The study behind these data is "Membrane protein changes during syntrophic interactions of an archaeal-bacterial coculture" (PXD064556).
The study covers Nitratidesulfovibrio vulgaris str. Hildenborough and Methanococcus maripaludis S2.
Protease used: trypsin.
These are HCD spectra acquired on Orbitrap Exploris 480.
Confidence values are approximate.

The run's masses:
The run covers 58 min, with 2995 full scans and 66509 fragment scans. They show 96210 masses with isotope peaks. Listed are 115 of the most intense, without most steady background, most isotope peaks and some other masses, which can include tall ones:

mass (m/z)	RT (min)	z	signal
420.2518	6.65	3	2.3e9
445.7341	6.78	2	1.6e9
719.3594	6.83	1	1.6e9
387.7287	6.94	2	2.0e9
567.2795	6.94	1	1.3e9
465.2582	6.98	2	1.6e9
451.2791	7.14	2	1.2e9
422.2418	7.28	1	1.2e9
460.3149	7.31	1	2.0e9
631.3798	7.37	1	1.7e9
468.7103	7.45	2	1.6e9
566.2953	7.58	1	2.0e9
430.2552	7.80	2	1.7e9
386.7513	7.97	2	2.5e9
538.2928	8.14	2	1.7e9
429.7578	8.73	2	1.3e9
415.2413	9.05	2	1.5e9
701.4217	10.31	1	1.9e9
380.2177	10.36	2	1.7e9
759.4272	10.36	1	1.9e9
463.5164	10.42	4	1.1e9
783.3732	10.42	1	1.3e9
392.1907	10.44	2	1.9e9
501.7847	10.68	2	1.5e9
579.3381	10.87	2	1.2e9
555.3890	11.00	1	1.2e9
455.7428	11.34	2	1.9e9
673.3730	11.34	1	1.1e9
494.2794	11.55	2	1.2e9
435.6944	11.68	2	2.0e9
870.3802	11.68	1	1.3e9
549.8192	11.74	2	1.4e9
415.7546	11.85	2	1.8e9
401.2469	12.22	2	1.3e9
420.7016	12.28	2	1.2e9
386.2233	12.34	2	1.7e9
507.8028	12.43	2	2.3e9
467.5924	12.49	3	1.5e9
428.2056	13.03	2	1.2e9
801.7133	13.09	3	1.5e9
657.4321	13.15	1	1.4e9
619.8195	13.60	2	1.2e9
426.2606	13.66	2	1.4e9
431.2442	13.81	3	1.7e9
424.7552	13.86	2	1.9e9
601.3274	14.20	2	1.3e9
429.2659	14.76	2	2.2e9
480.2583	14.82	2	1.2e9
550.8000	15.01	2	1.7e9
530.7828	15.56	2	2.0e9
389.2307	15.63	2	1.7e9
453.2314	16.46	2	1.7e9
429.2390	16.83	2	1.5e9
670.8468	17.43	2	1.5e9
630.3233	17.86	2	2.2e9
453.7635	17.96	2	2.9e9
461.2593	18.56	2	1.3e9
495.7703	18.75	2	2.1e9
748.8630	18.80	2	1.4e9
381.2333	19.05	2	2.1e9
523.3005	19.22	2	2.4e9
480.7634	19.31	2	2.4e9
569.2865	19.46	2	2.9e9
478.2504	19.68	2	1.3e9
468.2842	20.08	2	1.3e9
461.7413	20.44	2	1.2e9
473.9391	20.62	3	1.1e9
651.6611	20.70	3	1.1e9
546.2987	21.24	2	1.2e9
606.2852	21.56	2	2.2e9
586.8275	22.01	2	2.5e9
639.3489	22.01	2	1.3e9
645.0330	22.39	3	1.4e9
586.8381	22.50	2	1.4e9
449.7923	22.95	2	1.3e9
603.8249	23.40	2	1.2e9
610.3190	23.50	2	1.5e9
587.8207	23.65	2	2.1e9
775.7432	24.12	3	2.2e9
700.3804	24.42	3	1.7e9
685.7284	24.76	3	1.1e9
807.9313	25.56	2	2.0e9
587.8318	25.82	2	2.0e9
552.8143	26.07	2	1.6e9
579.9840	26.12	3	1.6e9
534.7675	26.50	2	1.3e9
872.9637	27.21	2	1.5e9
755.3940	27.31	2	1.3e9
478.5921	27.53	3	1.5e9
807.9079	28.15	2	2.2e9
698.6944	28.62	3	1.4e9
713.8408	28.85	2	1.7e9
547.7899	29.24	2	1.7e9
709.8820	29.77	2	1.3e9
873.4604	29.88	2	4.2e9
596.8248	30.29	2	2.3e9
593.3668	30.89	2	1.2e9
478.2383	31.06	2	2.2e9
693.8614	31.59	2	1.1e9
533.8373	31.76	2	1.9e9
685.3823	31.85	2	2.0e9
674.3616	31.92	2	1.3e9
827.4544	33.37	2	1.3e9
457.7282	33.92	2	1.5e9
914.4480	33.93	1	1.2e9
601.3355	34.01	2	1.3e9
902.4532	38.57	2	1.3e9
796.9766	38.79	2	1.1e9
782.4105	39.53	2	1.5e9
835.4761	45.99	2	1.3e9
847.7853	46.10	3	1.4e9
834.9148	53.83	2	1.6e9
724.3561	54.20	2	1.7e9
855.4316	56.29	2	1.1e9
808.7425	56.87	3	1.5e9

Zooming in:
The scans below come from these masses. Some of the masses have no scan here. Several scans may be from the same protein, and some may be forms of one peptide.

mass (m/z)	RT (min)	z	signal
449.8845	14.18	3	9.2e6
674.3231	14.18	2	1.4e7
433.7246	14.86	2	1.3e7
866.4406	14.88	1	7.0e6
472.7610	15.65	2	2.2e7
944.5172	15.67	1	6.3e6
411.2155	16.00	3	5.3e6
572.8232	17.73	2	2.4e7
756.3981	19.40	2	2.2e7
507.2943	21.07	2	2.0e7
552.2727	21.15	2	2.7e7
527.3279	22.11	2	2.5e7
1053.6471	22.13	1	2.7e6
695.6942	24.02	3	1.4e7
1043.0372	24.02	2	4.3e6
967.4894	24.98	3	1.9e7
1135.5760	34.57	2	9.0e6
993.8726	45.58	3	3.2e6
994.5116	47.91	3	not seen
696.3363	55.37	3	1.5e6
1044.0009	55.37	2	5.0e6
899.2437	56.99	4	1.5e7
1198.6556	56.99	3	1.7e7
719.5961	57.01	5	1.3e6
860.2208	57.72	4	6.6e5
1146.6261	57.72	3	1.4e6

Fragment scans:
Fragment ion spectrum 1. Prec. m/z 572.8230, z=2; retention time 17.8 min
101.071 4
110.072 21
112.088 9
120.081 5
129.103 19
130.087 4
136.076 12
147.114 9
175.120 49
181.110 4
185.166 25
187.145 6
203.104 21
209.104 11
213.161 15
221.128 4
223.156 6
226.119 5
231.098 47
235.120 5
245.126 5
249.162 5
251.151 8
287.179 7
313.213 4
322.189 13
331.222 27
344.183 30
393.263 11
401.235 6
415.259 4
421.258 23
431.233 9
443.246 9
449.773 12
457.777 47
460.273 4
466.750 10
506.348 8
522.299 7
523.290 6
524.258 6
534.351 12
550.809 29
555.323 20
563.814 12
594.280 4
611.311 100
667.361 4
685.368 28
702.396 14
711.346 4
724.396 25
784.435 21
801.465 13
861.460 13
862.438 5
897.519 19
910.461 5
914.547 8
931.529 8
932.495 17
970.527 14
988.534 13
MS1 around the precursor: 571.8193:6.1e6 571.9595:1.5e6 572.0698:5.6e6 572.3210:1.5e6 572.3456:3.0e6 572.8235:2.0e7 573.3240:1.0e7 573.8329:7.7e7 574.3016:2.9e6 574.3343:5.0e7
Possible sequences:
1. TELVELERR: 99%
Protein: Multiphosphoryl transfer protein, putative (DVU_0981, Q72DE8, Nitratidesulfovibrio vulgaris)
Annotated peaks: {"112.09": "immonium R-NH3", "175.12": "y1", "185.17": "internal LV-CO", "203.10": "a2", "213.16": "internal LV", "231.10": "b2", "287.18": "y4^2", "313.21": "y2-H2O", "331.22": "y2", "344.18": "b3", "401.24": "y6^2", "457.78": "y7^2", "522.30": "y8^2", "563.81": "precursor-H2O^2", "702.40": "y5", "784.44": "y6-NH3", "801.47": "y6", "897.52": "y7-NH3", "914.55": "y7", "970.53": "b8"}

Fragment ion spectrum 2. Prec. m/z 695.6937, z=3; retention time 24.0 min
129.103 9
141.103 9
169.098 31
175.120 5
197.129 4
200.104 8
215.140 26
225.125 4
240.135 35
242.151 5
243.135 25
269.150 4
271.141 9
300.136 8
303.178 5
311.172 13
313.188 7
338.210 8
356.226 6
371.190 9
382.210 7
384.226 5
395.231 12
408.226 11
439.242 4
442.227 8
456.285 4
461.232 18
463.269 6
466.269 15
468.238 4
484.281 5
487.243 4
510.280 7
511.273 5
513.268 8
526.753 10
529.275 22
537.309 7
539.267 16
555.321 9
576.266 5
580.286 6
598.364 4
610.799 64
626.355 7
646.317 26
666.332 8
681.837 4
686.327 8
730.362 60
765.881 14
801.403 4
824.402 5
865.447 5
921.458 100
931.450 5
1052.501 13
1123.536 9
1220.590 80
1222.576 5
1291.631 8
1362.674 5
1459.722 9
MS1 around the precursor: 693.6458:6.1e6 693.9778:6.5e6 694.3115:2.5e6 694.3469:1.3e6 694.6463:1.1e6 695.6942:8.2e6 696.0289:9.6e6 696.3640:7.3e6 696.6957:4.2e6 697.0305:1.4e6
Possible sequences:
1. ELLGAAAPAAPAMPSAHPEGAR: 99%
Protein: Multiphosphoryl transfer protein, putative (DVU_0981, Q72DE8, Nitratidesulfovibrio vulgaris)
Annotated peaks: {"141.10": "internal AP-CO", "169.10": "internal AP", "175.12": "y1", "200.10": "internal GAA", "215.14": "a2", "225.13": "b2-H2O", "240.14": "internal AAP", "242.15": "internal LGA", "243.14": "b2", "271.14": "internal GAAA", "300.14": "internal PAM", "303.18": "y3", "311.17": "internal AAAP", "313.19": "internal LGAA", "338.21": "b3-H2O", "395.23": "b4-H2O", "408.23": "internal PAAPA", "456.29": "a5", "461.23": "y9^2", "466.27": "b5-H2O", "484.28": "b5", "526.75": "y10^2", "529.28": "y5", "537.31": "b6-H2O", "539.27": "internal PAAPAM", "555.32": "b6", "610.80": "y12^2", "626.36": "b7", "646.32": "y13^2", "666.33": "y6", "681.84": "y14^2", "730.36": "y15^2", "765.88": "y16^2", "801.40": "y17^2", "824.40": "y8", "921.46": "y9", "1052.50": "y10", "1123.54": "y11", "1220.59": "y12", "1291.63": "y13", "1362.67": "y14", "1459.72": "y15"}

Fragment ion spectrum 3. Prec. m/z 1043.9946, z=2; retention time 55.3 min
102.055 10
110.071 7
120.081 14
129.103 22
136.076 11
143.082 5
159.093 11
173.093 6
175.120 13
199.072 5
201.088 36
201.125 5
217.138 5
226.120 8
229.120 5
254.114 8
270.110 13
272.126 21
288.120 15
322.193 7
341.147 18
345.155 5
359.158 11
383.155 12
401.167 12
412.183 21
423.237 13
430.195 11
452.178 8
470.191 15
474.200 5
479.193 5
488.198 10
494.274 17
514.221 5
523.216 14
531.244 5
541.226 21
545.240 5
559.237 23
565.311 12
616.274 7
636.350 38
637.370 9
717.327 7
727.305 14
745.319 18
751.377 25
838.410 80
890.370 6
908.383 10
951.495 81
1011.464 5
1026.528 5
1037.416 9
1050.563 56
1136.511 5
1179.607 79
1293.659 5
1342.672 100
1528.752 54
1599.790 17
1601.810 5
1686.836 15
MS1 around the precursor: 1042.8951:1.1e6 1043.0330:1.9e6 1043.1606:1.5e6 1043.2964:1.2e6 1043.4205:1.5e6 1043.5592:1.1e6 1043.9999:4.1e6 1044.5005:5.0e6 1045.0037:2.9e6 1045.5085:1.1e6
Possible sequences:
1. EAAESAWYEVISDAAATFR: 99%
Protein: Multiphosphoryl transfer protein, putative (DVU_0981, Q72DE8, Nitratidesulfovibrio vulgaris)
Annotated peaks: {"102.06": "a1", "120.08": "immonium F", "136.08": "immonium Y", "143.08": "internal AA", "159.09": "immonium W", "173.09": "a2", "175.12": "y1", "201.09": "b2", "201.13": "internal IS", "229.12": "internal EV", "254.11": "b3-H2O", "270.11": "internal AES-H2O", "272.13": "b3", "288.12": "internal AES", "322.19": "y2", "345.16": "internal SAW", "359.16": "internal AAES", "383.16": "b4-H2O", "401.17": "b4", "423.24": "y3", "470.19": "b5-H2O", "474.20": "internal ESAW", "479.19": "internal WYE", "488.20": "b5", "494.27": "y4", "531.24": "a6", "541.23": "b6-H2O", "559.24": "b6", "565.31": "y5", "636.35": "y6", "717.33": "a7", "727.31": "b7-H2O", "745.32": "b7", "751.38": "y7", "838.41": "y8", "890.37": "b8-H2O", "908.38": "b8", "951.50": "y9", "1050.56": "y10", "1179.61": "y11", "1342.67": "y12", "1528.75": "y13", "1599.79": "y14"}

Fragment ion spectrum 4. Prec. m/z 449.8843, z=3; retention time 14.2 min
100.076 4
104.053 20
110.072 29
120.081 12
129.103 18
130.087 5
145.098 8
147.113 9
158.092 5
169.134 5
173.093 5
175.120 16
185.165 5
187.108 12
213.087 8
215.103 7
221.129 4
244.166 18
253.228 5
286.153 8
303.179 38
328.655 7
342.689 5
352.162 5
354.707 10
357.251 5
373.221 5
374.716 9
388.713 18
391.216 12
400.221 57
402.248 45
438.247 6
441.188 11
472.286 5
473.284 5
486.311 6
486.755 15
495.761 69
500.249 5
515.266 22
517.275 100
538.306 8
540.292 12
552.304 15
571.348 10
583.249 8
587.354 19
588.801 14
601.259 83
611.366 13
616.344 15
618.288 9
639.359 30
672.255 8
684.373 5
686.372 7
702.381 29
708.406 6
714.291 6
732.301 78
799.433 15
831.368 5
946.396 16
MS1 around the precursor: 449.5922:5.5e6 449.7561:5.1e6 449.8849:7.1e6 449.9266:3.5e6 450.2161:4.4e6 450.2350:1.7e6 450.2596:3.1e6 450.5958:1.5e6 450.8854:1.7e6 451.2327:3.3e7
Possible sequences:
1. EREADMVDVGAR: 99%
Protein: Multiphosphoryl transfer protein, putative (DVU_0981, Q72DE8, Nitratidesulfovibrio vulgaris)
Annotated peaks: {"104.05": "immonium M", "158.09": "y1-NH3", "175.12": "y1", "187.11": "internal VD-CO", "215.10": "internal VD", "286.15": "b2", "303.18": "y3", "402.25": "y4", "500.25": "y5-NH3", "517.28": "y5", "583.25": "b5-H2O", "601.26": "b5", "616.34": "y6", "714.29": "b6-H2O", "732.30": "b6", "831.37": "b7", "946.40": "b8"}
Probable second peptide in the scan: TGRPGAVHVDLPK, charge 3, m/z 449.59; its peaks: y1 147.11, y2 244.17, y3 357.25, b6 540.29, y5 571.35, b7 639.36, y6 708.41

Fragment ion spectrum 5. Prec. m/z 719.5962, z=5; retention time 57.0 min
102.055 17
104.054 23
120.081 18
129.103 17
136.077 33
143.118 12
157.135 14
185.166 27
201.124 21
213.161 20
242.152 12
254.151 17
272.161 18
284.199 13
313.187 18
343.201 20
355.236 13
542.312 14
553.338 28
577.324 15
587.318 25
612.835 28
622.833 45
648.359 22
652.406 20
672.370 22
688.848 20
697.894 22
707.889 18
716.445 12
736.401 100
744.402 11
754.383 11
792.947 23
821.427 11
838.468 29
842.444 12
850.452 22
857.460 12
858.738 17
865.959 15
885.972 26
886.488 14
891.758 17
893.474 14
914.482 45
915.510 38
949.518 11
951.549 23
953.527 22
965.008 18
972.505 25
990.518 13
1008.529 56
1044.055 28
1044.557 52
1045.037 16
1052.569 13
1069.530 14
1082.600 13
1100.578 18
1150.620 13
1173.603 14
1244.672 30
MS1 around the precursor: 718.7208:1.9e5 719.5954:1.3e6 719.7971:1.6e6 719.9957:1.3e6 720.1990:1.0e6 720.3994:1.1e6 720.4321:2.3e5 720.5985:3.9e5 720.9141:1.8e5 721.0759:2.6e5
Possible sequences:
1. LSAAPLVEGLMAAAVLASTGADLGAVAEEAQSALAAKR: 99%
Protein: Multiphosphoryl transfer protein, putative (DVU_0981, Q72DE8, Nitratidesulfovibrio vulgaris)
Annotated peaks: {"102.06": "immonium E", "104.05": "immonium M", "185.17": "internal LV-CO", "201.12": "b2", "213.16": "internal LV", "242.15": "internal AAV", "254.15": "b3-H2O", "272.16": "b3", "284.20": "internal AVL", "313.19": "internal AAAV", "343.20": "b4", "355.24": "internal AAVL", "553.34": "b6", "587.32": "y11^2", "622.83": "y12^2", "652.41": "b7", "672.37": "y13^2", "707.89": "y14^2", "716.45": "y7", "736.40": "y15^2", "792.95": "y16^2", "838.47": "b9", "850.45": "y17^2", "885.97": "y18^2", "914.48": "y19^2", "951.55": "b10", "965.01": "y20^2", "1008.53": "y21^2", "1044.06": "y22^2", "1044.56": "y22^2+i", "1082.60": "b11", "1100.58": "y23^2", "1244.67": "y12"}

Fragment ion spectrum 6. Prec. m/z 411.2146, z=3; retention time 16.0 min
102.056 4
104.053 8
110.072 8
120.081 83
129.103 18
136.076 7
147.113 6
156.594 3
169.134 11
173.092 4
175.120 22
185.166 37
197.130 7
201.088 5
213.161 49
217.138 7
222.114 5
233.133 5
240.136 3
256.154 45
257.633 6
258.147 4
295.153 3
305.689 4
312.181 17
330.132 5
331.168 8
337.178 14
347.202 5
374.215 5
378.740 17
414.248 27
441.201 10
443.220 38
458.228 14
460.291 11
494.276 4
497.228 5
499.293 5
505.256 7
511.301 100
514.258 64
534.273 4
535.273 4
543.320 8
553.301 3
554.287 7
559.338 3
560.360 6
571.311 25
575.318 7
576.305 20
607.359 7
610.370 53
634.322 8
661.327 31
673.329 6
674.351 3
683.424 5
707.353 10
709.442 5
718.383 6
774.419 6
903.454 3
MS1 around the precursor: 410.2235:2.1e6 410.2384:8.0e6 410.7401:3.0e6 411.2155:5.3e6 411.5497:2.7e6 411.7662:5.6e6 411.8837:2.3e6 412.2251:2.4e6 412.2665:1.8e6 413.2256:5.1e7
Possible sequences:
1. KEAEIFAMHR: 99%
Protein: Multiphosphoryl transfer protein, putative (DVU_0981, Q72DE8, Nitratidesulfovibrio vulgaris)
Annotated peaks: {"102.06": "immonium E", "104.05": "immonium M", "110.07": "immonium H", "120.08": "immonium F", "156.59": "y2^2", "173.09": "internal EA-CO", "175.12": "y1", "201.09": "internal EA", "222.11": "y3^2", "240.14": "b2-H2O", "257.63": "y4^2", "258.15": "b2", "295.15": "y2-NH3", "312.18": "y2", "330.13": "internal EAE", "331.17": "y5^2", "441.20": "b4-NH3", "443.22": "y3", "458.23": "b4", "497.23": "y4-NH3", "514.26": "y4", "543.32": "a5", "553.30": "b5-H2O", "554.29": "b5-NH3", "571.31": "b5", "661.33": "y5", "718.38": "b6", "774.42": "y6", "903.45": "y7"}
Probable second peptide in the scan: LVVPPAAR, charge 2, m/z 411.77; its peaks: b2 213.16, y4 414.25, y5 511.30, y6 610.37, y7 709.44

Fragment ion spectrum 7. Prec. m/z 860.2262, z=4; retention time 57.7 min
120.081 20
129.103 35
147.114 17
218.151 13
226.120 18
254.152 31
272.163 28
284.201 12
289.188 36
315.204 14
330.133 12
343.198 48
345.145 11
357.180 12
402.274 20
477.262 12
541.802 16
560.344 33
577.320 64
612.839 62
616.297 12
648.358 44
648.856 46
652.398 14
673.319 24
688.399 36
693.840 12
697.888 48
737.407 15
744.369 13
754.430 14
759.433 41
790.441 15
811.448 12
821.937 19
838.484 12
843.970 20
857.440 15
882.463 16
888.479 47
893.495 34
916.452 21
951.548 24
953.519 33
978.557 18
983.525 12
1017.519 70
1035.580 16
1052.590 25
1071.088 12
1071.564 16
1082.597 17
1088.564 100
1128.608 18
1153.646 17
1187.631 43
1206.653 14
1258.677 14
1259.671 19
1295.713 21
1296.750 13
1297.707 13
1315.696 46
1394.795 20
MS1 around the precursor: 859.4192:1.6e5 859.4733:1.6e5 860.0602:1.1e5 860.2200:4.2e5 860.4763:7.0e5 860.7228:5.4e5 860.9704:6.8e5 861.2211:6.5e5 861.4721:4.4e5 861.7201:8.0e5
Compared with scan 5, this peptide measures about 156.07 Da lighter. Recurring here: that scan's b3, b4, b7, b9, b10 and b11.
Possible sequences:
1. LSAAPLVEGLMAAAVLASTGADLGAVAEEAQSALAAK: 90%
Protein: Multiphosphoryl transfer protein, putative (DVU_0981, Q72DE8, Nitratidesulfovibrio vulgaris)
Annotated peaks: {"129.10": "y1-H2O", "147.11": "y1", "218.15": "y2", "254.15": "b3-H2O", "272.16": "b3", "284.20": "internal AVL", "289.19": "y3", "315.20": "a4", "330.13": "internal AEE", "343.20": "b4", "345.15": "internal TGAD", "357.18": "internal GADL", "402.27": "y4", "560.34": "y6", "652.40": "b7", "688.40": "y7", "759.43": "y8", "838.48": "b9", "888.48": "y9", "951.55": "b10", "1017.52": "y10", "1082.60": "b11", "1088.56": "y11", "1153.65": "b12", "1187.63": "y12", "1206.65": "b13-H2O", "1258.68": "y13", "1259.67": "y13+i", "1295.71": "b14", "1315.70": "y14", "1394.80": "b15"}

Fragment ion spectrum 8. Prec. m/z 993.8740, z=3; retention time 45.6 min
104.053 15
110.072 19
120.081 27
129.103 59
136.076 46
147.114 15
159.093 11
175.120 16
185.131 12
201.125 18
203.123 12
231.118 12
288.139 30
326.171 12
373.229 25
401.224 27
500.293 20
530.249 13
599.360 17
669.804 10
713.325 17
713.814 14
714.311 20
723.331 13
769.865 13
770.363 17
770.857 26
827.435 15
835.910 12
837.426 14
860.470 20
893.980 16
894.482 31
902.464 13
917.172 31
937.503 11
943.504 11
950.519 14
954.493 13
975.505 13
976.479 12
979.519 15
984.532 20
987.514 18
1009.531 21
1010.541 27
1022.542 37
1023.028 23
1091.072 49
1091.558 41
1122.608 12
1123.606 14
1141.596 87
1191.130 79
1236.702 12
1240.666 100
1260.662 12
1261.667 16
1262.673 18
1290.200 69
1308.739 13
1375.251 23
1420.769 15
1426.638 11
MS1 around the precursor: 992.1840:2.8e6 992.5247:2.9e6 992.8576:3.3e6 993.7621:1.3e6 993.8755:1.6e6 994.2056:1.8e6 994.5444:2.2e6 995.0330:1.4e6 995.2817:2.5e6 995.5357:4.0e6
Possible sequences:
1. MVGIVVVTHSAVLGQGLRELAEQMTQGR: 90%
Protein: Multiphosphoryl transfer protein, putative (DVU_0981, Q72DE8, Nitratidesulfovibrio vulgaris)
Annotated peaks: {"104.05": "immonium M", "110.07": "immonium H", "175.12": "y1", "185.13": "internal LA", "201.13": "internal VT", "203.12": "a2", "231.12": "b2", "288.14": "b3", "373.23": "a4", "401.22": "b4", "500.29": "b5", "599.36": "b6", "837.43": "y15^2", "893.98": "y16^2", "894.48": "y16^2+i", "917.17": "y26^3", "943.50": "y17^2", "1022.54": "y19^2", "1091.07": "y20^2", "1141.60": "y21^2", "1191.13": "y22^2", "1240.67": "y23^2", "1290.20": "y24^2", "1375.25": "y26^2"}

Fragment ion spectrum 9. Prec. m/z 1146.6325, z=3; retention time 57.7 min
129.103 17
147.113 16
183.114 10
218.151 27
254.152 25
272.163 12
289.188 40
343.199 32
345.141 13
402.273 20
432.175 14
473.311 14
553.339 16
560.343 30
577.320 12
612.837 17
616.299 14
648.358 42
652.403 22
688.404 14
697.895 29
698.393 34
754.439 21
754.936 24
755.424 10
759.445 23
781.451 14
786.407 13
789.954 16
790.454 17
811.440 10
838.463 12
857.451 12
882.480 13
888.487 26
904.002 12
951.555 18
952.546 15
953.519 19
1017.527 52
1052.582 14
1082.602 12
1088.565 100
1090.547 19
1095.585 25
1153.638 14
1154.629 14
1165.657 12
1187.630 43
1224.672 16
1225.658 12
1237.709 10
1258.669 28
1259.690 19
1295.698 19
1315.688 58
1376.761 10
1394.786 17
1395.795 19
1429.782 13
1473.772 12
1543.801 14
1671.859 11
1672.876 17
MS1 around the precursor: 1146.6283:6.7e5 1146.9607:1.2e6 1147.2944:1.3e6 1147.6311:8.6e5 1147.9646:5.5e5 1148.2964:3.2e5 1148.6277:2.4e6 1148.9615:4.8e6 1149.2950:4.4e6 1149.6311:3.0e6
The same neutral mass as scan 7, in a different charge state and at about the same time. Recurring here: scan 7's y7, y8, y9, y10, y11, y12, y13 and y14.
Possible sequences:
1. LSAAPLVEGLMAAAVLASTGADLGAVAEEAQSALAAK: 90%
Protein: Multiphosphoryl transfer protein, putative (DVU_0981, Q72DE8, Nitratidesulfovibrio vulgaris)
Annotated peaks: {"129.10": "y1-H2O", "147.11": "y1", "183.11": "b2-H2O", "218.15": "y2", "254.15": "b3-H2O", "272.16": "b3", "289.19": "y3", "343.20": "b4", "345.14": "internal TGAD", "402.27": "y4", "473.31": "y5", "553.34": "b6", "560.34": "y6", "652.40": "b7", "688.40": "y7", "759.45": "y8", "781.45": "b8", "838.46": "b9", "888.49": "y9", "951.56": "b10", "1017.53": "y10", "1082.60": "b11", "1088.57": "y11", "1153.64": "b12", "1187.63": "y12", "1224.67": "b13", "1258.67": "y13", "1295.70": "b14", "1315.69": "y14", "1376.76": "b15-H2O", "1394.79": "b15", "1395.80": "b15+i", "1543.80": "y16", "1671.86": "y18", "1672.88": "y18+i"}

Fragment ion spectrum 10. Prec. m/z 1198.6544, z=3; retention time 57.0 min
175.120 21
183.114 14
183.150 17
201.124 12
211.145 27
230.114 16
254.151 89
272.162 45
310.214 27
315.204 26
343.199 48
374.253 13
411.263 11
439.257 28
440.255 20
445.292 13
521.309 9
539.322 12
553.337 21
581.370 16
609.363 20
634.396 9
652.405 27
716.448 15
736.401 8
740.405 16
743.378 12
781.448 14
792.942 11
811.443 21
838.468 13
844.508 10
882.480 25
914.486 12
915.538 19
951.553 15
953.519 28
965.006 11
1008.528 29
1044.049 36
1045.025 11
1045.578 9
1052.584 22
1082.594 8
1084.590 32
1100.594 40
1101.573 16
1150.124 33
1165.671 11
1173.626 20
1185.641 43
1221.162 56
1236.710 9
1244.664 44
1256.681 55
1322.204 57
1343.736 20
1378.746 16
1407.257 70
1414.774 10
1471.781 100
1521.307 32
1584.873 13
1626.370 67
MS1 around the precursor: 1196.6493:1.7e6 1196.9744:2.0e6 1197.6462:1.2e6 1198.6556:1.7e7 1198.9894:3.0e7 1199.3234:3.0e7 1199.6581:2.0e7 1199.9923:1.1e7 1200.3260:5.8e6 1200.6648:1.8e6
Same neutral mass as scan 5, at another charge and at about the same time. Recurring here: that scan's y12, y15^2, y16^2, y19^2, y20^2, y21^2, y22^2 and y23^2.
Possible sequences:
1. LSAAPLVEGLMAAAVLASTGADLGAVAEEAQSALAAKR: 99%
Protein: Multiphosphoryl transfer protein, putative (DVU_0981, Q72DE8, Nitratidesulfovibrio vulgaris)
Annotated peaks: {"175.12": "y1", "183.11": "b2-H2O", "183.15": "internal PL-CO", "201.12": "b2", "211.15": "internal PL", "230.11": "internal SAA", "254.15": "b3-H2O", "272.16": "b3", "310.21": "internal PLV", "315.20": "y6^2", "343.20": "b4", "374.25": "y3", "439.26": "internal PLVE", "440.26": "b5", "445.29": "y4", "553.34": "b6", "609.36": "internal PLVEGL", "634.40": "b7-H2O", "652.41": "b7", "716.45": "y7", "736.40": "y15^2", "781.45": "b8", "792.94": "y16^2", "838.47": "b9", "844.51": "y8", "914.49": "y19^2", "915.54": "y9", "951.55": "b10", "965.01": "y20^2", "1008.53": "y21^2", "1044.05": "y22^2", "1082.59": "b11", "1100.59": "y23^2", "1150.12": "y24^2", "1173.63": "y11", "1185.64": "y25^2", "1221.16": "y26^2", "1244.66": "y12", "1256.68": "y27^2", "1322.20": "y28^2", "1343.74": "y13", "1378.75": "y29^2", "1407.26": "y30^2", "1414.77": "y14", "1471.78": "y15", "1521.31": "y32^2", "1584.87": "y16", "1626.37": "y34^2"}

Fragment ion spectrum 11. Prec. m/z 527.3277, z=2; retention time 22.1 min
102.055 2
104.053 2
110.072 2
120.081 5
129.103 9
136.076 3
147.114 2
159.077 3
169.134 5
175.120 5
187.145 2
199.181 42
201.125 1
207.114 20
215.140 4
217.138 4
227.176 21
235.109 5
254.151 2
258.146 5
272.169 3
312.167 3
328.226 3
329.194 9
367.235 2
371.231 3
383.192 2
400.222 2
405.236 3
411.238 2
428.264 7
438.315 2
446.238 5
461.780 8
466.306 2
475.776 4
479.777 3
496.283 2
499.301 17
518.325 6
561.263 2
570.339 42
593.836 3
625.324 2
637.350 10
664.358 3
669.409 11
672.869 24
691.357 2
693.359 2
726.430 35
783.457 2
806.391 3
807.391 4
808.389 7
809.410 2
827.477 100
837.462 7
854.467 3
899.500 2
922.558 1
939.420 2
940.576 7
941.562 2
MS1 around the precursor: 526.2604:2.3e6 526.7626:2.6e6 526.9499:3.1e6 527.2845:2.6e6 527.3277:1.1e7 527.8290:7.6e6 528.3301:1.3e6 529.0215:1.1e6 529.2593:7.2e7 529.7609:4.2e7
Possible sequences:
1. LLTGVAAVGPR: 99%
Protein: Multiphosphoryl transfer protein, putative (DVU_0981, Q72DE8, Nitratidesulfovibrio vulgaris)
Annotated peaks: {"159.08": "internal TG", "175.12": "y1", "187.15": "internal LT-CO", "199.18": "a2", "215.14": "internal LT", "227.18": "b2", "254.15": "internal VGP", "258.15": "internal TGV", "272.17": "y2", "312.17": "y3-NH3", "328.23": "b3", "329.19": "y3", "367.24": "b4-H2O", "371.23": "internal LTGV", "405.24": "y9-H2O^2", "411.24": "y4-NH3", "428.26": "y4", "461.78": "y10-H2O^2", "466.31": "b5-H2O", "499.30": "y5", "518.33": "precursor-H2O^2", "570.34": "y6", "669.41": "y7", "726.43": "y8", "827.48": "y9", "922.56": "y10-H2O"}

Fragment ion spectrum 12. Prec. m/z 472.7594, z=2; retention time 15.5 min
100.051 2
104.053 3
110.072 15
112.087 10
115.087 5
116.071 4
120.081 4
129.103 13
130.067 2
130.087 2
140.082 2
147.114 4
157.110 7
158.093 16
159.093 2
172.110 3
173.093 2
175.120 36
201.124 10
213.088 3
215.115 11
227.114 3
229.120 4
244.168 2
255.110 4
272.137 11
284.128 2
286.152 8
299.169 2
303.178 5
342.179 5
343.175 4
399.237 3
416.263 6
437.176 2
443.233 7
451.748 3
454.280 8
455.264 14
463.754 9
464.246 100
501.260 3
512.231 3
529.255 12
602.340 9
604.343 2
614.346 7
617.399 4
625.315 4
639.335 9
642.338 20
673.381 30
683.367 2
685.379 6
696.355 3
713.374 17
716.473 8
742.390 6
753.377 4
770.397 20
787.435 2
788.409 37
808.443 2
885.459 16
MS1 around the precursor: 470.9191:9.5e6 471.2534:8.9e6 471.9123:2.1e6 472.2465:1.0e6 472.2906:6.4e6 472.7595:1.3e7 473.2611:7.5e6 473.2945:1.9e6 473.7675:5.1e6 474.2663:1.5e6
Possible sequences:
1. RDAWLAGR: 99%
Protein: Multiphosphoryl transfer protein, putative (DVU_0981, Q72DE8, Nitratidesulfovibrio vulgaris)
Annotated peaks: {"112.09": "immonium R-NH3", "157.11": "y1-H2O", "158.09": "y1-NH3", "159.09": "immonium W", "175.12": "y1", "215.12": "y2-NH3", "255.11": "b2-NH3", "272.14": "b2", "286.15": "y3-NH3", "303.18": "y3", "343.18": "b3", "399.24": "y4-NH3", "416.26": "y4", "463.75": "precursor-H2O^2", "464.25": "precursor-NH3^2", "501.26": "a4", "512.23": "b4-NH3", "529.26": "b4", "602.34": "y5", "614.35": "a5", "625.32": "b5-NH3", "642.34": "b5", "673.38": "y6", "685.38": "a6", "696.36": "b6-NH3", "713.37": "b6", "753.38": "b7-NH3", "770.40": "b7", "788.41": "y7"}

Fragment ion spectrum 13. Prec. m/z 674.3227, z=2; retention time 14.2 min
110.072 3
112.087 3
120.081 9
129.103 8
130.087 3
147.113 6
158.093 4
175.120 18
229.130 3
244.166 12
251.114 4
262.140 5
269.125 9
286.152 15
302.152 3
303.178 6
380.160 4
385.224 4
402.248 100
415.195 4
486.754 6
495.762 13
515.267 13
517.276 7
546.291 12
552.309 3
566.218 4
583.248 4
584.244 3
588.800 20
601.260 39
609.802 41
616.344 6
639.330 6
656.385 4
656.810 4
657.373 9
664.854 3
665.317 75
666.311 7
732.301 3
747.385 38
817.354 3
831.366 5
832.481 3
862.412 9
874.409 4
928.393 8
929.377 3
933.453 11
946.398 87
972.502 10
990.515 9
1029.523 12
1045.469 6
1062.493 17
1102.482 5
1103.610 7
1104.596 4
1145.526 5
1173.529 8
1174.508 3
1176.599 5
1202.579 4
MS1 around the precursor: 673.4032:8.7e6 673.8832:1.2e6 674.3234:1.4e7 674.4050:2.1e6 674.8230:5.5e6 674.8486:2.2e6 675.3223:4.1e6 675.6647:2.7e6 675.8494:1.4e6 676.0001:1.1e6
Same neutral mass as scan 4, in a different charge state and at about the same time. Recurring here: that scan's b6, b7, b8, y1, y3, y4, y5 and y6.
Possible sequences:
1. EREADMVDVGAR: 99%
Protein: Multiphosphoryl transfer protein, putative (DVU_0981, Q72DE8, Nitratidesulfovibrio vulgaris)
Annotated peaks: {"112.09": "immonium R-NH3", "158.09": "y1-NH3", "175.12": "y1", "229.13": "y2-NH3", "269.13": "b2-NH3", "286.15": "b2", "303.18": "y3", "385.22": "y4-NH3", "402.25": "y4", "415.20": "b3", "517.28": "y5", "583.25": "b5-H2O", "601.26": "b5", "609.80": "y11^2", "616.34": "y6", "665.32": "precursor-H2O^2", "732.30": "b6", "747.39": "y7", "831.37": "b7", "862.41": "y8", "928.39": "b8-H2O", "929.38": "b8-NH3", "933.45": "y9", "946.40": "b8", "1045.47": "b9", "1062.49": "y10", "1102.48": "b10", "1145.53": "a11", "1173.53": "b11"}
Probable second peptide in the scan: ATFGPEKDQLDK, charge 2, m/z 674.85; its peaks: y1 147.11, y2 262.14, y8 972.50, y9 1029.52, y10 1176.60, b11 1202.58

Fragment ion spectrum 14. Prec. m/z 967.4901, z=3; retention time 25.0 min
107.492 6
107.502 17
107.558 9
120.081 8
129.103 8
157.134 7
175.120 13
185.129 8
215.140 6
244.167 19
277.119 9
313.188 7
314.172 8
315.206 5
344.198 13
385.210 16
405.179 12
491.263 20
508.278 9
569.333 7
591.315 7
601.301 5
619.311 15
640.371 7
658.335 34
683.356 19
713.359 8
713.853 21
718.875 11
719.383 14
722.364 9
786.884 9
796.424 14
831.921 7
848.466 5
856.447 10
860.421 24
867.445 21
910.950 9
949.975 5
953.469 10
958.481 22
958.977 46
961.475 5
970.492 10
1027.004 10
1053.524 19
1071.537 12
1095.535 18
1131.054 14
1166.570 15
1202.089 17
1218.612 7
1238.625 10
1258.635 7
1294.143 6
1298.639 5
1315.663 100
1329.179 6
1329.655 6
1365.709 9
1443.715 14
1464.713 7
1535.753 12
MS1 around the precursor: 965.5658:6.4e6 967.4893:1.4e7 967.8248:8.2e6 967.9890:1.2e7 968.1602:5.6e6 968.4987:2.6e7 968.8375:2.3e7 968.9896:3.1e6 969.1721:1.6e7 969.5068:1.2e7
Possible sequences:
1. AIEALAAAHFGDAPEAPSKGEAPSPAEAPK: 99%
Protein: Multiphosphoryl transfer protein, putative (DVU_0981, Q72DE8, Nitratidesulfovibrio vulgaris)
Annotated peaks: {"120.08": "immonium F", "129.10": "y1-H2O", "157.13": "a2", "185.13": "b2", "244.17": "y2", "313.19": "internal PSK", "314.17": "b3", "315.21": "y3", "385.21": "b4", "569.33": "b6", "591.32": "y12^2", "640.37": "b7", "683.36": "y14^2", "718.88": "y15^2", "719.38": "y15^2+i", "796.42": "y8", "831.92": "y17^2", "848.47": "b9", "860.42": "b18^2", "953.47": "y20^2", "1027.00": "y21^2", "1053.52": "y11", "1095.54": "y22^2", "1131.05": "y23^2", "1166.57": "y24^2", "1202.09": "y25^2", "1238.63": "b13", "1258.64": "y26^2", "1294.14": "y27^2", "1365.71": "y14", "1464.71": "b15", "1535.75": "b16"}

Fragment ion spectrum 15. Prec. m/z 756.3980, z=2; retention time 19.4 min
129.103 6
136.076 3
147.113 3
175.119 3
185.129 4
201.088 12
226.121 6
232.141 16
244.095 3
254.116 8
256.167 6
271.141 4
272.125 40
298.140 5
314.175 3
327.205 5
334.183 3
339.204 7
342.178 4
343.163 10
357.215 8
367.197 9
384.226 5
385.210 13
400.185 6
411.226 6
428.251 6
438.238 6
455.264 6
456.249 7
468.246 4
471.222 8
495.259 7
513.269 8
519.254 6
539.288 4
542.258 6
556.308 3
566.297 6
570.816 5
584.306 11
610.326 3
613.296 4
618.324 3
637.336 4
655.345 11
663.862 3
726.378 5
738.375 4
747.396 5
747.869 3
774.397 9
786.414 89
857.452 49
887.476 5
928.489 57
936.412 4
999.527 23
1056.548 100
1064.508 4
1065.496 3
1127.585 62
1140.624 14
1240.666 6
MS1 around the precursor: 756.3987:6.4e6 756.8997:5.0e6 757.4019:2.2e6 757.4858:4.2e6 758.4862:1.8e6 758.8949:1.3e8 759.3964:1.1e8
Possible sequences:
1. EAALAGAAAPAVTADGR: 99%
Protein: Multiphosphoryl transfer protein, putative (DVU_0981, Q72DE8, Nitratidesulfovibrio vulgaris)
Annotated peaks: {"175.12": "y1", "185.13": "internal AL", "201.09": "b2", "232.14": "y2", "244.10": "internal ADG", "254.12": "b3-H2O", "256.17": "internal AAL", "271.14": "internal AGAA", "272.13": "b3", "327.21": "internal AALA", "339.20": "internal APAV", "357.22": "a4", "367.20": "b4-H2O", "385.21": "b4", "428.25": "a5", "438.24": "b5-H2O", "456.25": "b5", "495.26": "b6-H2O", "513.27": "b6", "519.25": "y5", "556.31": "a7", "566.30": "b7-H2O", "584.31": "b7", "618.32": "y6", "637.34": "b8-H2O", "655.35": "b8", "726.38": "b9", "747.40": "precursor-H2O^2", "786.41": "y8", "857.45": "y9", "928.49": "y10", "999.53": "y11", "1056.55": "y12", "1127.59": "y13", "1240.67": "y14"}

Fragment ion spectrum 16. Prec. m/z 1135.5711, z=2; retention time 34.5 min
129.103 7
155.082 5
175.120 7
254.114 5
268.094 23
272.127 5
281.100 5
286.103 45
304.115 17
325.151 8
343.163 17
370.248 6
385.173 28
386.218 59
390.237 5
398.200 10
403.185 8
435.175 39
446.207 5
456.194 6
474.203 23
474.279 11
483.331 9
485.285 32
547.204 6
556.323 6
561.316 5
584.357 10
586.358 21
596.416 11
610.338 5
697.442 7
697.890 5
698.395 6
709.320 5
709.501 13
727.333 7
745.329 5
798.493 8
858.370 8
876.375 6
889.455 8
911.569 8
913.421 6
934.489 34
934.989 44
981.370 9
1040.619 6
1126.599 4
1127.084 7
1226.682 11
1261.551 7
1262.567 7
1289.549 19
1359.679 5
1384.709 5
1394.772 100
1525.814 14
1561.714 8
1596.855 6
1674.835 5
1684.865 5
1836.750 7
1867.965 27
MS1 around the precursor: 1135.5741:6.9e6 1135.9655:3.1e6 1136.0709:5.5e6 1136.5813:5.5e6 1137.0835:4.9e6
Possible sequences:
1. DSTVPSSAMPAGEELTLVVPNR: 99%
Protein: Multiphosphoryl transfer protein, putative (DVU_0981, Q72DE8, Nitratidesulfovibrio vulgaris)
Annotated peaks: {"175.12": "y1", "254.11": "internal PSS-H2O", "272.13": "internal PSS", "286.10": "b3-H2O", "304.12": "b3", "343.16": "internal PSSA", "385.17": "b4-H2O", "386.22": "y3", "403.19": "b4", "474.20": "internal PSSAM", "485.29": "y4", "584.36": "y5", "697.44": "y6", "697.89": "y13^2", "698.40": "y13^2+i", "727.33": "b8-H2O", "745.33": "b8", "798.49": "y7", "858.37": "b9-H2O", "876.38": "b9", "911.57": "y8", "934.49": "y18^2", "934.99": "y18^2+i", "1040.62": "y9", "1226.68": "y11", "1394.77": "y13", "1525.81": "y14", "1596.86": "y15", "1867.97": "y18"}
Probable second peptide in the scan: LRGAPDMGDMGGMPGMGGMPGMM(ox), charge 2, m/z 1135.47; its peaks: b6 610.34, b9 913.42, y10 981.37, b13 1289.55

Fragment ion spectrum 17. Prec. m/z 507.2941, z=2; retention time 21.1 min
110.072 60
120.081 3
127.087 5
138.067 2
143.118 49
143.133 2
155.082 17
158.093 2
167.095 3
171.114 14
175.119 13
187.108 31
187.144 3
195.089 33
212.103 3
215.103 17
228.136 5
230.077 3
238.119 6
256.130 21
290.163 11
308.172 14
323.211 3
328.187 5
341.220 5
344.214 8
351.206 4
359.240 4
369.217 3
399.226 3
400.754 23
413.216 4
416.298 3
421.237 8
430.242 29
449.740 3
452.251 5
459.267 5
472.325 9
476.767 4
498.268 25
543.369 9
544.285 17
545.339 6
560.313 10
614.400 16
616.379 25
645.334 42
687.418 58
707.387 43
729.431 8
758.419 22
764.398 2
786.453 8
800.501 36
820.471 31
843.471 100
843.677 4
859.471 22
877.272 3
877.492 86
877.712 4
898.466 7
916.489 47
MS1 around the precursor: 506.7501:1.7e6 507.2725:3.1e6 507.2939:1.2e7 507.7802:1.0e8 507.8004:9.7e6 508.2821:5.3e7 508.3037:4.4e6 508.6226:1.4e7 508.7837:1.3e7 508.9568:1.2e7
Possible sequences:
1. AVGGDAALALR: 99%
Protein: Multiphosphoryl transfer protein, putative (DVU_0981, Q72DE8, Nitratidesulfovibrio vulgaris)
Annotated peaks: {"143.12": "a2", "158.09": "y1-NH3", "171.11": "b2", "175.12": "y1", "228.14": "b3", "230.08": "internal GGD", "359.24": "y3", "472.33": "y4", "543.37": "y5", "614.40": "y6", "729.43": "y7", "786.45": "y8", "843.47": "y9"}
Probable second peptide in the scan: HGIFTLNGR, charge 2, m/z 507.78; its peaks: b2 195.09, b3 308.17, y4 459.27, y5 560.31, y6 707.39, y7 820.47, y8 877.49

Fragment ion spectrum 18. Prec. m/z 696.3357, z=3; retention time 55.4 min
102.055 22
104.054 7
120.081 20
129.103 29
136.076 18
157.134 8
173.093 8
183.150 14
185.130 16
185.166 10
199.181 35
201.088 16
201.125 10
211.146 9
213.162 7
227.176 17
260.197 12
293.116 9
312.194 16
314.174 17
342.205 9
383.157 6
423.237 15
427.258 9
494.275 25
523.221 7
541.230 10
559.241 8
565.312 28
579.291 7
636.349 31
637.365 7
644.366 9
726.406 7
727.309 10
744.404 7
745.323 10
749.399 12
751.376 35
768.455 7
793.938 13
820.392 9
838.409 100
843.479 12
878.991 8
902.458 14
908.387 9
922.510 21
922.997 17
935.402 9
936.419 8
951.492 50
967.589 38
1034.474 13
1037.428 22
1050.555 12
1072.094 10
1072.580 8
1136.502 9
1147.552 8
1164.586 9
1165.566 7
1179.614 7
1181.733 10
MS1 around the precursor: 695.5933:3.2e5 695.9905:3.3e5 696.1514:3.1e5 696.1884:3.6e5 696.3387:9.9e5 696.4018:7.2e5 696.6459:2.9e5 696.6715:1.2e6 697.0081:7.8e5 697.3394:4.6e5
The same neutral mass as scan 3, in a different charge state and at about the same time. Shared peaks include that scan's y4, y5, y6, y7, y8, y9, y10 and y11.
Possible sequences:
1. EAAESAWYEVISDAAATFR: 99%
Protein: Multiphosphoryl transfer protein, putative (DVU_0981, Q72DE8, Nitratidesulfovibrio vulgaris)
Annotated peaks: {"102.06": "a1", "120.08": "immonium F", "136.08": "immonium Y", "173.09": "a2", "185.17": "internal VI-CO", "201.09": "b2", "201.13": "internal IS", "213.16": "internal VI", "293.12": "internal YE", "342.21": "internal EVI", "383.16": "b4-H2O", "423.24": "y3", "494.28": "y4", "541.23": "b6-H2O", "559.24": "b6", "565.31": "y5", "636.35": "y6", "727.31": "b7-H2O", "745.32": "b7", "751.38": "y7", "820.39": "y8-H2O", "838.41": "y8", "908.39": "b8", "951.49": "y9", "1037.43": "b9", "1050.56": "y10", "1136.50": "b10", "1179.61": "y11"}

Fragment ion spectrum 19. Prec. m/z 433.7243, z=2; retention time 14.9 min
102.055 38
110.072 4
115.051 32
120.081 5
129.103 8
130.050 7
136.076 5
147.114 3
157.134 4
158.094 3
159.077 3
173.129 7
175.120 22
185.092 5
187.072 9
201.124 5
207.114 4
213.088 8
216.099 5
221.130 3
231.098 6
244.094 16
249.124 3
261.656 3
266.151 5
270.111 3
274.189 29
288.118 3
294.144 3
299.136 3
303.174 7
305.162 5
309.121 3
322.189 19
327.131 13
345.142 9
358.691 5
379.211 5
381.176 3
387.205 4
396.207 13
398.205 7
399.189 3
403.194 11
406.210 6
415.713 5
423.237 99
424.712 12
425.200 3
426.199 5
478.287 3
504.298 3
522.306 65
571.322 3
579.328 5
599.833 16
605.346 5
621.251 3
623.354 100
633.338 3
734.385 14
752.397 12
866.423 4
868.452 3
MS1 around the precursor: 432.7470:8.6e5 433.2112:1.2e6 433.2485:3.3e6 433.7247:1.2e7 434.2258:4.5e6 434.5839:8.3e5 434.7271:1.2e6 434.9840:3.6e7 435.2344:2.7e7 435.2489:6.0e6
Possible sequences:
1. GGETVTFR: 99%
Protein: Multiphosphoryl transfer protein, putative (DVU_0981, Q72DE8, Nitratidesulfovibrio vulgaris)
Annotated peaks: {"102.06": "immonium E", "115.05": "b2", "120.08": "immonium F", "158.09": "y1-NH3", "159.08": "internal GE-CO", "173.13": "internal TV-CO", "175.12": "y1", "187.07": "internal GE", "201.12": "internal TV", "213.09": "internal ET-H2O", "216.10": "a3", "221.13": "internal TF-CO", "231.10": "internal ET", "244.09": "b3", "249.12": "internal TF", "261.66": "y4^2", "270.11": "internal GET-H2O", "288.12": "internal GET", "303.17": "y5-H2O^2", "305.16": "y2-NH3", "322.19": "y2", "327.13": "b4-H2O", "345.14": "b4", "396.21": "y7-H2O^2", "406.21": "y3-NH3", "423.24": "y3", "426.20": "b5-H2O", "504.30": "y4-H2O", "522.31": "y4", "605.35": "y5-H2O", "623.35": "y5", "734.39": "y6-H2O", "752.40": "y6"}

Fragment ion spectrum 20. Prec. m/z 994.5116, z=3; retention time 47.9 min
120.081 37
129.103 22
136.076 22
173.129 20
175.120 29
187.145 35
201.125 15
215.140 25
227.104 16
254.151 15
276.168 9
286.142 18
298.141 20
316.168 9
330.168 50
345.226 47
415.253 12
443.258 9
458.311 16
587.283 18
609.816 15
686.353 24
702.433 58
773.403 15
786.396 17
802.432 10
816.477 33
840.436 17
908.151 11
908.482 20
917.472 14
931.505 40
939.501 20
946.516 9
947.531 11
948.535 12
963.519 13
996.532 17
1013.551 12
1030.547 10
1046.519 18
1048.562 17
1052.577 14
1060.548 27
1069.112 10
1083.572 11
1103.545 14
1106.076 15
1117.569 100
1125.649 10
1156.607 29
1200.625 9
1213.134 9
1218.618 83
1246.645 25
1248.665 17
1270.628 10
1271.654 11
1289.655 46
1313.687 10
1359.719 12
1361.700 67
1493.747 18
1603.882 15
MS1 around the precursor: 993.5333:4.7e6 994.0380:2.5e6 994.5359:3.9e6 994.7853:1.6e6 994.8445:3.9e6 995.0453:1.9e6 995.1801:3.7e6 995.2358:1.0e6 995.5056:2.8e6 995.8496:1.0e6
Possible sequences:
1. TLDIGGDKPVSYLEGFATGEDNPFLGLR: 99%
Protein: Multiphosphoryl transfer protein, putative (DVU_0981, Q72DE8, Nitratidesulfovibrio vulgaris)
Annotated peaks: {"120.08": "immonium F", "136.08": "immonium Y", "175.12": "y1", "187.15": "a2", "215.14": "b2", "286.14": "internal DIG", "330.17": "b3", "345.23": "y3", "458.31": "y4", "609.82": "y11^2", "702.43": "y6", "773.40": "b15^2", "816.48": "y7", "931.51": "y8", "996.53": "b10", "1060.55": "y9", "1083.57": "b11", "1117.57": "y10", "1218.62": "y11", "1246.65": "b12", "1271.65": "y12-H2O", "1289.66": "y12", "1359.72": "b13", "1493.75": "y14"}

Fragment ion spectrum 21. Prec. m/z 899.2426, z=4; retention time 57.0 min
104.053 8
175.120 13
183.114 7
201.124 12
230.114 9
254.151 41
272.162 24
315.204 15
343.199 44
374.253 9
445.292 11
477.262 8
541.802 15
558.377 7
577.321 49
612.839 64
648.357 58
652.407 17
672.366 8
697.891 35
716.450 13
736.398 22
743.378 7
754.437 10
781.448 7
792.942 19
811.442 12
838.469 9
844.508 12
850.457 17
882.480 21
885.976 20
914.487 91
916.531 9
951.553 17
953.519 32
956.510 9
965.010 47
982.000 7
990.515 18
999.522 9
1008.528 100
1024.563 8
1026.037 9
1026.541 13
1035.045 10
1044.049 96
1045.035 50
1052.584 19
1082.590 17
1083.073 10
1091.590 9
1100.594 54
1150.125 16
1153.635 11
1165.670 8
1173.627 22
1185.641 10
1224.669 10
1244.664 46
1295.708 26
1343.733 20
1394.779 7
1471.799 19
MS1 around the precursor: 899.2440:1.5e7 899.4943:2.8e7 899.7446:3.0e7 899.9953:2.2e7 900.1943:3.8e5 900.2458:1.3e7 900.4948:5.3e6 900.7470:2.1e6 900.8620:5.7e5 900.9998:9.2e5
The same neutral mass as scan 10, in a different charge state and at about the same time. Recurring here: that scan's y16^2, y19^2, y20^2, y21^2, y22^2, y23^2, y24^2 and y25^2.
Possible sequences:
1. LSAAPLVEGLMAAAVLASTGADLGAVAEEAQSALAAKR: 99%
Protein: Multiphosphoryl transfer protein, putative (DVU_0981, Q72DE8, Nitratidesulfovibrio vulgaris)
Annotated peaks: {"104.05": "immonium M", "175.12": "y1", "183.11": "b2-H2O", "201.12": "b2", "230.11": "internal SAA", "254.15": "b3-H2O", "272.16": "b3", "315.20": "a4", "343.20": "b4", "374.25": "y3", "445.29": "y4", "558.38": "y5", "652.41": "b7", "672.37": "y13^2", "716.45": "y7", "736.40": "y15^2", "781.45": "b8", "792.94": "y16^2", "838.47": "b9", "844.51": "y8", "850.46": "y17^2", "885.98": "y18^2", "914.49": "y19^2", "951.55": "b10", "965.01": "y20^2", "999.52": "y21-H2O^2", "1008.53": "y21^2", "1035.05": "y22-H2O^2", "1044.05": "y22^2", "1082.59": "b11", "1091.59": "y23-H2O^2", "1100.59": "y23^2", "1150.13": "y24^2", "1153.64": "b12", "1173.63": "y11", "1185.64": "y25^2", "1224.67": "b13", "1244.66": "y12", "1295.71": "b14", "1343.73": "y13", "1394.78": "b15", "1471.80": "y15"}

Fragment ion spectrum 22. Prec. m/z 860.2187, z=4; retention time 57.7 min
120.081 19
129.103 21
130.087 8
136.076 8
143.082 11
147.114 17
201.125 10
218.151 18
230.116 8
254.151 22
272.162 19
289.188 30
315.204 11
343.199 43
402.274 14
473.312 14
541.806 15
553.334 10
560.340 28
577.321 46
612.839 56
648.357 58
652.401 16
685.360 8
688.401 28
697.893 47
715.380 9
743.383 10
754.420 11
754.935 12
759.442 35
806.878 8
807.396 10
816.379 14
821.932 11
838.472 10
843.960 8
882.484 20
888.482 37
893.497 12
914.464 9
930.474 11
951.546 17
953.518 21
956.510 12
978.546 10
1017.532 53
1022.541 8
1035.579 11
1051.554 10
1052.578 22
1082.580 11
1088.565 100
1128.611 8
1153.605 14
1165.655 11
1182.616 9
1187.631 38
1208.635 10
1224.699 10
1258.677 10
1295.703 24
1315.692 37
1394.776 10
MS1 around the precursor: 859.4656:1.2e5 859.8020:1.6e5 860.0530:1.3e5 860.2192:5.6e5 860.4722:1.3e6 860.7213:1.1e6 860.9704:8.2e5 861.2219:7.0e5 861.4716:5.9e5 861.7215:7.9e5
Same neutral mass as scan 9, in a different charge state and at about the same time. The peaks in common include that scan's y7, y8, y9, y10, y11, y12, y13 and y14.
Possible sequences:
1. LSAAPLVEGLMAAAVLASTGADLGAVAEEAQSALAAK: 99%
Protein: Multiphosphoryl transfer protein, putative (DVU_0981, Q72DE8, Nitratidesulfovibrio vulgaris)
Annotated peaks: {"129.10": "y1-H2O", "130.09": "y1-NH3", "143.08": "internal AA", "147.11": "y1", "201.13": "b2", "218.15": "y2", "230.12": "internal SAA", "254.15": "b3-H2O", "272.16": "b3", "289.19": "y3", "315.20": "a4", "343.20": "b4", "402.27": "y4", "473.31": "y5", "553.33": "b6", "560.34": "y6", "652.40": "b7", "688.40": "y7", "759.44": "y8", "838.47": "b9", "888.48": "y9", "930.47": "y20^2", "951.55": "b10", "1017.53": "y10", "1022.54": "y22^2", "1082.58": "b11", "1088.57": "y11", "1187.63": "y12", "1258.68": "y13", "1295.70": "b14", "1315.69": "y14", "1394.78": "b15"}

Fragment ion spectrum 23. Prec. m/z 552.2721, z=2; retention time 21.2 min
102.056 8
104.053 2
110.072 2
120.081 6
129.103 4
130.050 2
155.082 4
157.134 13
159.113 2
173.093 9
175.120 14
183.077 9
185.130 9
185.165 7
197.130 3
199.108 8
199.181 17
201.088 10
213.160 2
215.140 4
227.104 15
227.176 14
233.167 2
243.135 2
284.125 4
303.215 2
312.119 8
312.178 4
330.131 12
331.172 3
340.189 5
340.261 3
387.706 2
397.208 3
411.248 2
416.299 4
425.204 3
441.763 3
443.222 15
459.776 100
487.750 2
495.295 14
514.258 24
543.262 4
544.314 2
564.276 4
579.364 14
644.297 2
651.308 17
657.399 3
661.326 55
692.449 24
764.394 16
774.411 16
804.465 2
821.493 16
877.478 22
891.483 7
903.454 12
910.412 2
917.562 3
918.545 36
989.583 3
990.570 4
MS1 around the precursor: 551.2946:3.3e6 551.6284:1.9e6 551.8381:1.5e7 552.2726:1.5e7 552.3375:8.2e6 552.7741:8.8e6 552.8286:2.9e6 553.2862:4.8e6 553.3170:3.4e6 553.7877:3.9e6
Compared with scan 6, this peptide measures about 128.09 Da lighter. Recurring here: scan 6's y1, y2, y4, y6 and y7. Moved by the same mass: that scan's b4 to 330.13 (b3 here).
Possible sequences:
1. EAEIFAMHR: 99%
Protein: Multiphosphoryl transfer protein, putative (DVU_0981, Q72DE8, Nitratidesulfovibrio vulgaris)
Annotated peaks: {"102.06": "a1", "104.05": "immonium M", "110.07": "immonium H", "120.08": "immonium F", "173.09": "a2", "175.12": "y1", "183.08": "b2-H2O", "201.09": "b2", "312.12": "b3-H2O", "312.18": "y2", "330.13": "b3", "387.71": "y6^2", "425.20": "b4-H2O", "487.75": "y8^2", "514.26": "y4", "543.26": "precursor-H2O^2", "644.30": "y5-NH3", "661.33": "b6", "774.41": "y6", "903.45": "y7"}
Probable second peptide in the scan: IAPELYLKR, charge 2, m/z 551.84; its peaks: b2 185.13, y2 303.22, y3 416.30, y4 579.36, y5 692.45, y6 821.49, y7 918.55, y8 989.58

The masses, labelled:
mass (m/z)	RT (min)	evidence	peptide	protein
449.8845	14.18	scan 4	EREADMVDVGAR	Multiphosphoryl transfer protein, putative (Q72DE8)
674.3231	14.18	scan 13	EREADMVDVGAR	Multiphosphoryl transfer protein, putative (Q72DE8)
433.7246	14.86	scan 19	GGETVTFR	Multiphosphoryl transfer protein, putative (Q72DE8)
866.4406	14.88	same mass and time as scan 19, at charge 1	GGETVTFR	Multiphosphoryl transfer protein, putative (Q72DE8)
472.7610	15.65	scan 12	RDAWLAGR	Multiphosphoryl transfer protein, putative (Q72DE8)
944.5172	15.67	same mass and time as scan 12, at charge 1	RDAWLAGR	Multiphosphoryl transfer protein, putative (Q72DE8)
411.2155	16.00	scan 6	KEAEIFAMHR	Multiphosphoryl transfer protein, putative (Q72DE8)
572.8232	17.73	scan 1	TELVELERR	Multiphosphoryl transfer protein, putative (Q72DE8)
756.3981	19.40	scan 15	EAALAGAAAPAVTADGR	Multiphosphoryl transfer protein, putative (Q72DE8)
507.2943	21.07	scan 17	AVGGDAALALR	Multiphosphoryl transfer protein, putative (Q72DE8)
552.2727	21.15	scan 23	EAEIFAMHR	Multiphosphoryl transfer protein, putative (Q72DE8)
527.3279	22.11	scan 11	LLTGVAAVGPR	Multiphosphoryl transfer protein, putative (Q72DE8)
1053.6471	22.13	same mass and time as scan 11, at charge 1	LLTGVAAVGPR	Multiphosphoryl transfer protein, putative (Q72DE8)
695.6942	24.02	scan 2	ELLGAAAPAAPAMPSAHPEGAR	Multiphosphoryl transfer protein, putative (Q72DE8)
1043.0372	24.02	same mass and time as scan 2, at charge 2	ELLGAAAPAAPAMPSAHPEGAR	Multiphosphoryl transfer protein, putative (Q72DE8)
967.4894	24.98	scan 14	AIEALAAAHFGDAPEAPSKGEAPSPAEAPK	Multiphosphoryl transfer protein, putative (Q72DE8)
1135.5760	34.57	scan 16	DSTVPSSAMPAGEELTLVVPNR	Multiphosphoryl transfer protein, putative (Q72DE8)
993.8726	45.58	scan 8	MVGIVVVTHSAVLGQGLRELAEQMTQGR	Multiphosphoryl transfer protein, putative (Q72DE8)
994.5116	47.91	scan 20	TLDIGGDKPVSYLEGFATGEDNPFLGLR	Multiphosphoryl transfer protein, putative (Q72DE8)
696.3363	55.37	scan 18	EAAESAWYEVISDAAATFR	Multiphosphoryl transfer protein, putative (Q72DE8)
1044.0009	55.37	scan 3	EAAESAWYEVISDAAATFR	Multiphosphoryl transfer protein, putative (Q72DE8)
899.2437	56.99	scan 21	LSAAPLVEGLMAAAVLASTGADLGAVAEEAQSALAAKR	Multiphosphoryl transfer protein, putative (Q72DE8)
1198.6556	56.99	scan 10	LSAAPLVEGLMAAAVLASTGADLGAVAEEAQSALAAKR	Multiphosphoryl transfer protein, putative (Q72DE8)
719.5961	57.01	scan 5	LSAAPLVEGLMAAAVLASTGADLGAVAEEAQSALAAKR	Multiphosphoryl transfer protein, putative (Q72DE8)
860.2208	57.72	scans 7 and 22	LSAAPLVEGLMAAAVLASTGADLGAVAEEAQSALAAK	Multiphosphoryl transfer protein, putative (Q72DE8)
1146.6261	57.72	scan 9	LSAAPLVEGLMAAAVLASTGADLGAVAEEAQSALAAK	Multiphosphoryl transfer protein, putative (Q72DE8)

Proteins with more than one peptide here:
- Scans 1, 2, 3, 4, 5, 6, 7, 8, 9, 10, 11, 12, 13, 14, 15, 16, 17, 18, 19, 20, 21, 22 and 23: 17 peptides of Multiphosphoryl transfer protein, putative (DVU_0981, Q72DE8, Nitratidesulfovibrio vulgaris). These scans cover residues 1-28, 94-175, 221-269, 337-345, 353-362, 383-401, 410-421, 425-435, 527-551 and 617-644 of its 854 residues.